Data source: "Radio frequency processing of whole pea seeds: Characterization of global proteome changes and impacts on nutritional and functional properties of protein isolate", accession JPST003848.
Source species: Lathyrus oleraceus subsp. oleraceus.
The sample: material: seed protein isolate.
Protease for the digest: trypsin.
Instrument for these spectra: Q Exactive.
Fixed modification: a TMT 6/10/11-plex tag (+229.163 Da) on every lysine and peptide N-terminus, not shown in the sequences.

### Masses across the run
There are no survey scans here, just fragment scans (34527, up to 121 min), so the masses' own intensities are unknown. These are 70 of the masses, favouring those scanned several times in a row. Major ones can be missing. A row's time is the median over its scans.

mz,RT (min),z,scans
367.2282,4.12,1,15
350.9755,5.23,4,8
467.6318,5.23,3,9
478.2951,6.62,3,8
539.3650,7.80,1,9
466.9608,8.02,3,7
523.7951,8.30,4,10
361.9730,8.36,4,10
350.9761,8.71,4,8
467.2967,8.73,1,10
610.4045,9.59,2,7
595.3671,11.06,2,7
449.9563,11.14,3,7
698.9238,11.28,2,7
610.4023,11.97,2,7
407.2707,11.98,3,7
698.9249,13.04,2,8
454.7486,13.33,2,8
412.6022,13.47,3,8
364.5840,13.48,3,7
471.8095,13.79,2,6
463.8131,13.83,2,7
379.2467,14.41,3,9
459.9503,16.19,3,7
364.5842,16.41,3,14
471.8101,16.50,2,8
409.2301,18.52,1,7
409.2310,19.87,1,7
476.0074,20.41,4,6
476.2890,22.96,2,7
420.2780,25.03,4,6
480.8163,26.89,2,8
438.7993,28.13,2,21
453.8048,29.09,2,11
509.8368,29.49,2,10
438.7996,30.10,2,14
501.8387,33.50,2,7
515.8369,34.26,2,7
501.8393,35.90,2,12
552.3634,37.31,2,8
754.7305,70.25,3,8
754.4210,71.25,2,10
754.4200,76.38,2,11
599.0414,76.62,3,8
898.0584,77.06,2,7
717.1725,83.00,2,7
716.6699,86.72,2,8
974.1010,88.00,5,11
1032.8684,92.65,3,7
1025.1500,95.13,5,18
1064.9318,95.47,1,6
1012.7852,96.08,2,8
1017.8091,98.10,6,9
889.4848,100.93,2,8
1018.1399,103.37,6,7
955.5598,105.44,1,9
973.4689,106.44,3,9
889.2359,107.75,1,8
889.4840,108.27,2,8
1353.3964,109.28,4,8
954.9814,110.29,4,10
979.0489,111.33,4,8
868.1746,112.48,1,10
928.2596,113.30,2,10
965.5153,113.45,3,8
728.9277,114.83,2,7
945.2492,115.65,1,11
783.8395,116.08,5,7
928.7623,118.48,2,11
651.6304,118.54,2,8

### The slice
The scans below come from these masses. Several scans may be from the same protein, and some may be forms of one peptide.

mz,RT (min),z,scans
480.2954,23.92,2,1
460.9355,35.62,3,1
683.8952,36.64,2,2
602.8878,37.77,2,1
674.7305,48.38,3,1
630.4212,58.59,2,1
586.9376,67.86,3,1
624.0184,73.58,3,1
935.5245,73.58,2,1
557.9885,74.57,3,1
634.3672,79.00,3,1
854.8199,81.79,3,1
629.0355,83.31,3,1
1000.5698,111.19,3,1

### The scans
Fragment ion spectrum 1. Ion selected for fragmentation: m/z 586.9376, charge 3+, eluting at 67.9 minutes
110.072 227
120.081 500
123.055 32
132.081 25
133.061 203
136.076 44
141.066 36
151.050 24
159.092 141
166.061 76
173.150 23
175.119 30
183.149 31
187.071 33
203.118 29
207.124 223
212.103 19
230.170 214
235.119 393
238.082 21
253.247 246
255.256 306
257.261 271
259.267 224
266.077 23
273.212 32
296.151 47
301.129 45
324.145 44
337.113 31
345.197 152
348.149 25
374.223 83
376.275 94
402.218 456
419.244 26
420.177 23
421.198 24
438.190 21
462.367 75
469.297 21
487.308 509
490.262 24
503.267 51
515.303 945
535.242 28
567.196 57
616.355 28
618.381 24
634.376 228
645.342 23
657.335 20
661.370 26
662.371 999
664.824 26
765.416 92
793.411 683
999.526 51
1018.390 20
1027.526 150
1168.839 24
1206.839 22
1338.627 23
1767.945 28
Interpretation: unidentified

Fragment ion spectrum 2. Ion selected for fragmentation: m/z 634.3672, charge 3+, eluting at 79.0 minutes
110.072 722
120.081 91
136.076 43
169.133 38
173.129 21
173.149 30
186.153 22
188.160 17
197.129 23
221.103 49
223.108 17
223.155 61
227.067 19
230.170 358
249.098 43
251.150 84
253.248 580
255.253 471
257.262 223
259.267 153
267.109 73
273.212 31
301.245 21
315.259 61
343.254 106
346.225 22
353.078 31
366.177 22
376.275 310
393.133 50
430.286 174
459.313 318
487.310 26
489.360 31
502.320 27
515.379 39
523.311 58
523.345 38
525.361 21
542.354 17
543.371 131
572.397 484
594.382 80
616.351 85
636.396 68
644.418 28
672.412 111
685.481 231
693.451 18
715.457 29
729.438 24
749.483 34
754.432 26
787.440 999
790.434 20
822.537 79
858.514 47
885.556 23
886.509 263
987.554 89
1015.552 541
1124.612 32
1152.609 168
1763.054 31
Interpretation: LSIEDVEHLLM(ox)K (confident, 99%)
Protein: 26S proteasome non-ATPase regulatory subunit 13 B (KIW84_024065, A0A9D4YEL6)
Interpreted peaks: 110.072 = imm(H), 223.155 = int(HL-CO), 230.170 = cleaved tag, 249.098 = int(EH-H2O), 251.150 = int(HL), 267.109 = int(EH), 315.259 = a1+, 343.254 = b1+, 366.177 = int(VEH), 376.275 = y1+, 430.286 = b2+, 459.313 = y2-CH4SO+, 515.379 = a3+, 523.311 = y2+, 525.361 = b3-H2O+, 543.371 = b3+, 572.397 = y3-CH4SO+, 636.396 = y3+, 644.418 = a4+, 672.412 = b4+, 685.481 = y4-CH4SO+, 749.483 = y4+, 787.440 = b5+, 822.537 = y5-CH4SO+, 858.514 = a6+, 886.509 = b6+, 987.554 = a7+, 1015.552 = b7+, 1124.612 = a8+, 1152.609 = b8+

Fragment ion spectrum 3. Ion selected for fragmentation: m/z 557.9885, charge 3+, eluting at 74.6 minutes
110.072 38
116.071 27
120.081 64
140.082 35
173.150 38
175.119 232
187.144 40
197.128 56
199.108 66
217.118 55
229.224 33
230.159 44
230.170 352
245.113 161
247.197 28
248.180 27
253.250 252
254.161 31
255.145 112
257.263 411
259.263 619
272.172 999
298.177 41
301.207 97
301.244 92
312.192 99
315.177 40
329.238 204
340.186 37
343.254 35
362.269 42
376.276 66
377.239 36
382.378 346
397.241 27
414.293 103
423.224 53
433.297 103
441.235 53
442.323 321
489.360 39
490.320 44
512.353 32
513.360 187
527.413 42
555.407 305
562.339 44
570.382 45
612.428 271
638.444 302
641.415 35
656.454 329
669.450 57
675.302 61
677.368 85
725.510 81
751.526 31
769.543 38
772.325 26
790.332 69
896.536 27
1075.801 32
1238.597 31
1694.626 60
Interpretation: VLLTILDSSNDPR (confident, 99%)
Protein: V-type proton ATPase subunit H (KIW84_042760, A0A9D5AQX7)
Interpreted peaks: 175.119 = y1+, 230.170 = cleaved tag, 254.161 = y2-H2O+, 255.145 = y2-NH3+, 272.172 = y2+, 301.244 = a1+, 329.238 = b1+, 442.323 = b2+, 527.413 = a3+, 555.407 = b3+, 638.444 = b4-H2O+, 656.454 = b4+, 675.302 = y6+, 751.526 = b5-H2O+, 769.543 = b5+, 772.325 = y7-H2O+, 790.332 = y7+

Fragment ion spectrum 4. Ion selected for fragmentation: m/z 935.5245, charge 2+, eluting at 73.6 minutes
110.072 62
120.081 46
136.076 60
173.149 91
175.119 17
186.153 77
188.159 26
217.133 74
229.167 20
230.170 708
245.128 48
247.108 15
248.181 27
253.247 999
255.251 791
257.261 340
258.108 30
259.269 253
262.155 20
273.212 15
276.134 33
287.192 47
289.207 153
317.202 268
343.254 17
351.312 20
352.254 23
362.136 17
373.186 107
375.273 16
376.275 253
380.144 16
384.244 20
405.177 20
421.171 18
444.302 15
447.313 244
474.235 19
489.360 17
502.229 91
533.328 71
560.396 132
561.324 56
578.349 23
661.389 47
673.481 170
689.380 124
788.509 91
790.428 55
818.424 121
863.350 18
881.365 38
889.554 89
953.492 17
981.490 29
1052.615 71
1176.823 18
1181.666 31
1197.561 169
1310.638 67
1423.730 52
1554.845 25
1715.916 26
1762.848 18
Interpretation: SPFQEYTDLLAK (confident, 99%)
Protein: Small ribosomal subunit protein uS5 (KIW84_061277, A0A9D4W535)
Interpreted peaks: 120.081 = imm(F), 136.076 = imm(Y), 230.170 = cleaved tag, 289.207 = a1+, 317.202 = b1+, 362.136 = int(YTD-H2O), 373.186 = int(PFQ), 376.275 = y1+, 380.144 = int(YTD), 405.177 = int(FQE), 421.171 = int(QEY), 447.313 = y2+, 502.229 = int(PFQE), 533.328 = a3+, 560.396 = y3+, 561.324 = b3+, 661.389 = a4+, 673.481 = y4+, 689.380 = b4+, 788.509 = y5+, 790.428 = a5+, 818.424 = b5+, 889.554 = y6+, 953.492 = a6+, 981.490 = b6+, 1052.615 = y7+, 1181.666 = y8+, 1197.561 = b8+, 1310.638 = b9+, 1423.730 = b10+

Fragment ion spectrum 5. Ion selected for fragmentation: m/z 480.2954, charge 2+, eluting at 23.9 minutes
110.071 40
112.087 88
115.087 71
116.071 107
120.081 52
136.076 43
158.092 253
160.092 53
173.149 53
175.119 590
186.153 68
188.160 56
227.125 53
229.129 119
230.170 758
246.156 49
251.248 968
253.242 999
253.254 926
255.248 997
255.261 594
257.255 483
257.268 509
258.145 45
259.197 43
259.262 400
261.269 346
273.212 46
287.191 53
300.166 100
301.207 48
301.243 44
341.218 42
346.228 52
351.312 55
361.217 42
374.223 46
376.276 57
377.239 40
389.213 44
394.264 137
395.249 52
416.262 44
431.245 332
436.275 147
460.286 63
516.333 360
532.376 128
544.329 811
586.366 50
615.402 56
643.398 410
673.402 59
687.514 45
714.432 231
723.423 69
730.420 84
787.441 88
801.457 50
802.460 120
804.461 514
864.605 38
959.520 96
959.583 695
Interpretation: GSGIVAAR (confident, 99%)
Protein: Small ribosomal subunit protein uS5 (KIW84_061277, A0A9D4W535)
Interpreted peaks: 112.087 = imm(R-NH3), 158.092 = y1-NH3+, 175.119 = y1+, 229.129 = y2-NH3+, 230.170 = cleaved tag, 246.156 = y2+, 258.145 = int(SGI), 259.197 = a1+, 287.191 = b1+, 300.166 = y3-NH3+, 341.218 = int(GIVA), 346.228 = a2+, 374.223 = b2+, 416.262 = y4+, 431.245 = b3+, 516.333 = a4+, 544.329 = b4+, 586.366 = y6+, 615.402 = a5+, 643.398 = b5+, 673.402 = y7+, 714.432 = b6+, 959.583 = parent+

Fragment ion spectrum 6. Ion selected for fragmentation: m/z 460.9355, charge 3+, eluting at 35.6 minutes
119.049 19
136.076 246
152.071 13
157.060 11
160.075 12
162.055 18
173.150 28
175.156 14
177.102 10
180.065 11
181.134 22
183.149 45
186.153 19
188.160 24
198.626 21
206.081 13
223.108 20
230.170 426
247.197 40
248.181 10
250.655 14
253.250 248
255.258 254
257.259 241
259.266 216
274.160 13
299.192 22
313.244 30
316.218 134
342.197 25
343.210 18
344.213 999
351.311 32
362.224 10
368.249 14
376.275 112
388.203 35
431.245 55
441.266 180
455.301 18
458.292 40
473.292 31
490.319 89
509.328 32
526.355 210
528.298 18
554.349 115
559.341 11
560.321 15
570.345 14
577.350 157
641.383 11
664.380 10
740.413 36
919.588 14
Interpretation: NPSISYNK (tentative, 60%) / NPSIYSNK (doubtful, 25%)
Two adjacent residues could be the other way round.
Protein: CCHC-type domain-containing protein (KIW84_042197, A0A9D4XAL9), if the peptide is right
Interpreted peaks for the leading candidate: 136.076 = imm(Y), 230.170 = cleaved tag, 316.218 = a1+, 344.213 = b1+, 376.275 = y1+, 441.266 = b2+, 473.292 = y2-NH3+, 490.319 = y2+, 528.298 = b3+, 641.383 = b4+, 740.413 = y4+

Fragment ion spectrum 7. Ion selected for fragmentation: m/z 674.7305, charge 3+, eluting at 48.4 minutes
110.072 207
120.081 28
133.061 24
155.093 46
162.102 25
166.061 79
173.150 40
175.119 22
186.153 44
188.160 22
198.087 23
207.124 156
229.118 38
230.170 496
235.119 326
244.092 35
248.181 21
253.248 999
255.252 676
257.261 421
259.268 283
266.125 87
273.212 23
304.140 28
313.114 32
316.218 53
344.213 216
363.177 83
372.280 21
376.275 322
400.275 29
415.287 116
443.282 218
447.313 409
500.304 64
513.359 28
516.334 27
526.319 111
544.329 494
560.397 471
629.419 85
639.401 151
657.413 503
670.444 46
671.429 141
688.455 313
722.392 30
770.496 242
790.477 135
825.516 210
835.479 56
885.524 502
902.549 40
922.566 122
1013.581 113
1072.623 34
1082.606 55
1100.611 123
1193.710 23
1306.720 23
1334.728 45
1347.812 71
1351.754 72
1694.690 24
Interpretation: NVTILDQSPHQLAK (confident, 99%)
Protein: MPBQ/MBSQ family SAM-binding methyltransferase profile domain-containing protein (KIW84_061622, A0A9D4W4Q2)
Interpreted peaks: 110.072 = imm(H), 207.124 = int(PH-CO), 229.118 = int(LD), 230.170 = cleaved tag, 235.119 = int(PH), 244.092 = int(DQ), 266.125 = int(HQ), 316.218 = a1+, 344.213 = b1+, 363.177 = int(PHQ), 376.275 = y1+, 415.287 = a2+, 443.282 = b2+, 447.313 = y2+, 516.334 = a3+, 526.319 = b3-H2O+, 544.329 = b3+, 560.397 = y3+, 629.419 = a4+, 639.401 = b4-H2O+, 657.413 = b4+, 670.444 = y4-H2O+, 671.429 = y4-NH3+, 688.455 = y4+, 770.496 = b5+, 825.516 = y5+, 885.524 = b6+, 922.566 = y6+, 1013.581 = b7+, 1072.623 = a8+, 1082.606 = b8-H2O+, 1100.611 = b8+, 1334.728 = b10+

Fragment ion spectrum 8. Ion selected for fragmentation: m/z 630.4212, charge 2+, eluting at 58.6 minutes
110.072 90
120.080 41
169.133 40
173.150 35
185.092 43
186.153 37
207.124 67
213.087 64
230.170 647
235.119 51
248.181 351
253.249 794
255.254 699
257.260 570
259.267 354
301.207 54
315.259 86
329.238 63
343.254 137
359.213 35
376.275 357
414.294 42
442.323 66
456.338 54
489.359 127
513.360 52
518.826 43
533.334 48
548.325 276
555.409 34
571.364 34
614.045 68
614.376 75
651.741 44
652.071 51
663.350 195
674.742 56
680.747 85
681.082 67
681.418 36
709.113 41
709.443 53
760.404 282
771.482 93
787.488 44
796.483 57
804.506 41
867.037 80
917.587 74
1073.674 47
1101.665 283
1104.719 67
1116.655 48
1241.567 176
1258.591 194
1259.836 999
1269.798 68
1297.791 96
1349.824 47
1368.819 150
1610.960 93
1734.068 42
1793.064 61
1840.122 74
Interpretation: IIVTDLK (doubtful, 30%)
Protein: V-type proton ATPase subunit H (KIW84_042760, A0A9D5AQX7), if the peptide is right
Interpreted peaks: 230.170 = cleaved tag, 315.259 = a1+, 343.254 = b1+, 376.275 = y1+, 456.338 = b2+, 489.359 = y2+, 555.409 = b3+, 771.482 = b5+, 804.506 = y5+, 917.587 = y6+, 1259.836 = parent+

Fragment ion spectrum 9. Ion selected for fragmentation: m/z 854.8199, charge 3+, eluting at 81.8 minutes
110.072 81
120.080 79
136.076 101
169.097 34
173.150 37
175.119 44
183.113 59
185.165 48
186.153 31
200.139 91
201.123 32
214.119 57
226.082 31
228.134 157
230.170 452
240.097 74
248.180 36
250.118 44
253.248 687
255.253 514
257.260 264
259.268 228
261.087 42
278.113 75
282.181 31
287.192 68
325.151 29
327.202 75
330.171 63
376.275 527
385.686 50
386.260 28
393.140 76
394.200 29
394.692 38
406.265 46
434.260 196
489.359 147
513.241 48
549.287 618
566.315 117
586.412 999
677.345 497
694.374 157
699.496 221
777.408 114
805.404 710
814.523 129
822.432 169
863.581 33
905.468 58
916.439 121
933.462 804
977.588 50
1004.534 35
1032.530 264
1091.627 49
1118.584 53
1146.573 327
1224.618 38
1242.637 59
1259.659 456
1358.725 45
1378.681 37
Interpretation: GFDQQQVNLVINYDLPLK (confident, 99%)
Protein: RNA helicase (KIW84_062095, A0A9D5A7U9)
Interpreted peaks: 120.080 = imm(F), 136.076 = imm(Y), 200.139 = int(QV-CO), 214.119 = int(VN), 228.134 = int(QV), 230.170 = cleaved tag, 250.118 = int(NY-CO), 278.113 = int(NY), 287.192 = b1+, 327.202 = int(VNL), 376.275 = y1+, 393.140 = int(NYD), 406.265 = a2+, 434.260 = b2+, 489.359 = y2+, 549.287 = b3+, 586.412 = y3+, 677.345 = b4+, 699.496 = y4+, 777.408 = a5+, 805.404 = b5+, 814.523 = y5+, 905.468 = a6+, 916.439 = b6-NH3+, 933.462 = b6+, 977.588 = y6+, 1004.534 = a7+, 1032.530 = b7+, 1091.627 = y7+, 1118.584 = a8+, 1146.573 = b8+, 1242.637 = b9-NH3+, 1259.659 = b9+, 1358.725 = b10+

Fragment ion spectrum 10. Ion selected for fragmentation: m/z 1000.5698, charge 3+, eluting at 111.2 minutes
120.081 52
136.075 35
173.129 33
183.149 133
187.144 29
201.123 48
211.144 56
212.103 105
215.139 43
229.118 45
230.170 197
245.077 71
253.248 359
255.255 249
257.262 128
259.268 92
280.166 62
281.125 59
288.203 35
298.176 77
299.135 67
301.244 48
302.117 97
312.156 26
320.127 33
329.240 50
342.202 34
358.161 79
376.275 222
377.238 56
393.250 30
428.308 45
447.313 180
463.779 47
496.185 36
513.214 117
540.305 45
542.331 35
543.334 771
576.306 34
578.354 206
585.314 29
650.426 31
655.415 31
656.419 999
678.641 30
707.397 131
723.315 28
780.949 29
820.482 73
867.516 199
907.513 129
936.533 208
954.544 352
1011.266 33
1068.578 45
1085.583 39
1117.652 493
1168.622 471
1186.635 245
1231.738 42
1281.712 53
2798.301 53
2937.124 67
Interpretation: VVDIPNSMTILDELLPISIEMAK (confident, 99%)
Protein: RmlD-like substrate binding domain-containing protein (KIW84_042080, A0A9D5AS54)
Interpreted peaks: 173.129 = int(IS-CO), 183.149 = int(IP-CO), 187.144 = int(TI-CO), 201.123 = int(IS), 211.144 = int(IP), 212.103 = int(PN), 215.139 = int(TI), 229.118 = int(DI), 230.170 = cleaved tag, 245.077 = int(DE), 280.166 = int(PIS-H2O), 281.125 = int(PNS-H2O), 298.176 = int(PIS), 299.135 = int(PNS), 301.244 = a1+, 302.117 = int(SMT-H2O), 320.127 = int(SMT), 329.240 = b1+, 342.202 = int(ILD), 358.161 = int(LDE), 376.275 = y1+, 428.308 = b2+, 447.313 = y2+, 540.305 = int(PISIE), 543.334 = b3+, 578.354 = y3+, 656.419 = b4+, 707.397 = y4+, 820.482 = y5+, 867.516 = b6+, 907.513 = y6+, 936.533 = b7-H2O+, 954.544 = b7+, 1085.583 = b8+, 1117.652 = y8+, 1168.622 = b9-H2O+, 1186.635 = b9+, 1281.712 = b10-H2O+

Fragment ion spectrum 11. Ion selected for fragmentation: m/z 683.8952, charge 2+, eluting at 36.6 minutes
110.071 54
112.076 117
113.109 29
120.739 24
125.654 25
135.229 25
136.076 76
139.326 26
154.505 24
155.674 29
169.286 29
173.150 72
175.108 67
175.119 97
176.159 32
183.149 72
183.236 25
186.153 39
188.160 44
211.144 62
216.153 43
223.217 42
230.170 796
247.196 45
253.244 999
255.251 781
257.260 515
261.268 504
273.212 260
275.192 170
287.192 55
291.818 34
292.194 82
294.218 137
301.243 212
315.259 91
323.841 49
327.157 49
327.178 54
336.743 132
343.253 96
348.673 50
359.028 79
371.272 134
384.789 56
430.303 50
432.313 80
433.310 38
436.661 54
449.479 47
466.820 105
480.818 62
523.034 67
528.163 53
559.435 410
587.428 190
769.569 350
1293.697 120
Interpretation: unknown

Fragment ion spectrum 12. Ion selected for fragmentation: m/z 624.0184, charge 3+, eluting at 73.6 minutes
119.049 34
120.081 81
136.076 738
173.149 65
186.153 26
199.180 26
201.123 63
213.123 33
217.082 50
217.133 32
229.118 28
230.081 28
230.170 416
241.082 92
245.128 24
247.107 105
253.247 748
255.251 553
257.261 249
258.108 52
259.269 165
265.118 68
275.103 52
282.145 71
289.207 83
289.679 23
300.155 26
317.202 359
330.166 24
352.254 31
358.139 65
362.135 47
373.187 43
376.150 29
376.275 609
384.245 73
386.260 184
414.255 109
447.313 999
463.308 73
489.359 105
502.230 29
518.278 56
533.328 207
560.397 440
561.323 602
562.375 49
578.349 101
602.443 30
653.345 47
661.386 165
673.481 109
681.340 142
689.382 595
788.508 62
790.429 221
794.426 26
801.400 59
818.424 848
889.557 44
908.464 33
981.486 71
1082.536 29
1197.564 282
Same neutral mass as scan 4, at another charge and at about the same time. Shared peaks include scan 4's b6+, b8+, y1+, y2+, y3+, y4+, y5+ and y6+.
Interpretation: SPFQEYTDLLAK (confident, 99%)
Protein: Small ribosomal subunit protein uS5 (KIW84_061277, A0A9D4W535)
Interpreted peaks: 120.081 = imm(F), 136.076 = imm(Y), 201.123 = int(DL-CO), 217.082 = int(TD), 217.133 = int(PF-CO), 229.118 = int(DL), 230.170 = cleaved tag, 245.128 = int(PF), 247.107 = int(YT-H2O), 258.108 = int(QE), 265.118 = int(YT), 289.207 = a1+, 317.202 = b1+, 330.166 = int(TDL), 373.187 = int(PFQ), 376.275 = y1+, 386.260 = a2+, 414.255 = b2+, 447.313 = y2+, 502.230 = int(PFQE), 533.328 = a3+, 560.397 = y3+, 561.323 = b3+, 661.386 = a4+, 673.481 = y4+, 689.382 = b4+, 788.508 = y5+, 790.429 = a5+, 801.400 = b5-NH3+, 818.424 = b5+, 889.557 = y6+, 981.486 = b6+, 1082.536 = b7+, 1197.564 = b8+

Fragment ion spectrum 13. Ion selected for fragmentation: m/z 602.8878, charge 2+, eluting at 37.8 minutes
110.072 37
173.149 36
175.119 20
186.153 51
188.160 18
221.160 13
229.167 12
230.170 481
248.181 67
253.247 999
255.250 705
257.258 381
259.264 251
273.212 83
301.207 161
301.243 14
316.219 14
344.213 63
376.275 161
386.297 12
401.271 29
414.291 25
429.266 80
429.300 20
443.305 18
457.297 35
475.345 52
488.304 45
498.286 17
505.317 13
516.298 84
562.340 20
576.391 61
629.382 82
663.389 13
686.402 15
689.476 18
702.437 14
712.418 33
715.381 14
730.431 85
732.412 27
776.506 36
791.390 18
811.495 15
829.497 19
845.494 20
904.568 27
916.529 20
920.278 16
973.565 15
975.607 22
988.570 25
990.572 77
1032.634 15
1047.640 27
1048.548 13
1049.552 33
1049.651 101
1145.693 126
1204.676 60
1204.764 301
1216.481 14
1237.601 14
Interpretation: AQSLTVK (confident, 99%)
Protein: Dolichyl-diphosphooligosaccharide--protein glycosyltransferase subunit 1 (KIW84_050278, A0A9D4WIR9)
Interpreted peaks: 230.170 = cleaved tag, 273.212 = a1+, 301.207 = b1+, 376.275 = y1+, 401.271 = a2+, 429.266 = b2+, 475.345 = y2+, 488.304 = a3+, 498.286 = b3-H2O+, 516.298 = b3+, 576.391 = y3+, 629.382 = b4+, 689.476 = y4+, 702.437 = a5+, 712.418 = b5-H2O+, 730.431 = b5+, 776.506 = y5+, 829.497 = b6+, 904.568 = y6+, 1204.764 = parent+

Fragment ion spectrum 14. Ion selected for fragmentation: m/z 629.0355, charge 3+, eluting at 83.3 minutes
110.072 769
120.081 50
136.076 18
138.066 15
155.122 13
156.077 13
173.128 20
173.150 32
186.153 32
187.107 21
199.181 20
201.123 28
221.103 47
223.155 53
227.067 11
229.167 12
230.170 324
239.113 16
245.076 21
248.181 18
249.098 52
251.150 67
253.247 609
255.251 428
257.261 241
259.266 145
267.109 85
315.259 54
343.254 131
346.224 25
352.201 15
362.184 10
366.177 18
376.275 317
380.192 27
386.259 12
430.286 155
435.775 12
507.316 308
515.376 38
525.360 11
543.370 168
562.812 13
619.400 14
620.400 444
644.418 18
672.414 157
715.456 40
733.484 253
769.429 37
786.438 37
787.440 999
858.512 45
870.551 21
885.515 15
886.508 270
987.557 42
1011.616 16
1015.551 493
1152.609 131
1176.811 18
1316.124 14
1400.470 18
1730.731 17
Relative to scan 2, the neutral mass is about 16.00 Da lighter. The peaks in common include that scan's b2+, b3+, b4+, b5+, b6+, b7+, b8+ and y1+. Moved by the same mass: that scan's y2+ to 507.316, y3+ to 620.400, y4+ to 733.484.
Interpretation: LSIEDVEHLLMK (confident, 99%)
Protein: 26S proteasome non-ATPase regulatory subunit 13 B (KIW84_024065, A0A9D4YEL6)
Interpreted peaks: 110.072 = imm(H), 173.128 = int(SI-CO), 201.123 = int(SI), 223.155 = int(HL-CO), 227.067 = int(ED-H2O), 230.170 = cleaved tag, 239.113 = int(EH-CO), 245.076 = int(ED), 249.098 = int(EH-H2O), 251.150 = int(HL), 267.109 = int(EH), 315.259 = a1+, 343.254 = b1+, 362.184 = int(EHL-H2O), 366.177 = int(VEH), 376.275 = y1+, 380.192 = int(EHL), 430.286 = b2+, 435.775 = y5++, 507.316 = y2+, 515.376 = a3+, 525.360 = b3-H2O+, 543.370 = b3+, 620.400 = y3+, 644.418 = a4+, 672.414 = b4+, 733.484 = y4+, 769.429 = b5-H2O+, 787.440 = b5+, 858.512 = a6+, 870.551 = y5+, 886.508 = b6+, 987.557 = a7+, 1015.551 = b7+, 1152.609 = b8+

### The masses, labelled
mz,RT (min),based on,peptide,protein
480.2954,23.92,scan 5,GSGIVAAR,Small ribosomal subunit protein uS5 (A0A9D4W535)
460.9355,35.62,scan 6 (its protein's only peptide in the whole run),NPSISYNK (uncertain),"CCHC-type domain-containing protein (A0A9D4XAL9), if the peptide is right (rests on one peptide)"
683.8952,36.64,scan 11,unknown,-
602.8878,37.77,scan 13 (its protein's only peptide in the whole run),AQSLTVK,Dolichyl-diphosphooligosaccharide--protein glycosyltransferase subunit 1 (A0A9D4WIR9) (rests on one peptide)
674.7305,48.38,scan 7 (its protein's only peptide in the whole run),NVTILDQSPHQLAK,MPBQ/MBSQ family SAM-binding methyltransferase profile domain-containing protein (A0A9D4W4Q2) (rests on one peptide)
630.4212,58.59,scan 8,IIVTDLK (only a guess),"V-type proton ATPase subunit H (A0A9D5AQX7), if the peptide is right"
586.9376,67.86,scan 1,unknown,-
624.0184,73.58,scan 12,SPFQEYTDLLAK,Small ribosomal subunit protein uS5 (A0A9D4W535)
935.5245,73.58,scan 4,SPFQEYTDLLAK,Small ribosomal subunit protein uS5 (A0A9D4W535)
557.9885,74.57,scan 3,VLLTILDSSNDPR,V-type proton ATPase subunit H (A0A9D5AQX7)
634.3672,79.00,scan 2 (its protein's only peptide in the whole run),LSIEDVEHLLM(ox)K,26S proteasome non-ATPase regulatory subunit 13 B (A0A9D4YEL6) (rests on one peptide)
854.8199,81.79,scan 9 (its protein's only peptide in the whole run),GFDQQQVNLVINYDLPLK,RNA helicase (A0A9D5A7U9) (rests on one peptide)
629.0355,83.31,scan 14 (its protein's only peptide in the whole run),LSIEDVEHLLMK,26S proteasome non-ATPase regulatory subunit 13 B (A0A9D4YEL6) (rests on one peptide)
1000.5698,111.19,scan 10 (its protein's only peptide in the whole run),VVDIPNSMTILDELLPISIEMAK,RmlD-like substrate binding domain-containing protein (A0A9D5AS54) (rests on one peptide)

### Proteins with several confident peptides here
- Scans 4, 5 and 12: 2 peptides of Small ribosomal subunit protein uS5 (KIW84_061277, A0A9D4W535). These scans cover residues 188-195 and 251-262 of its 277 residues.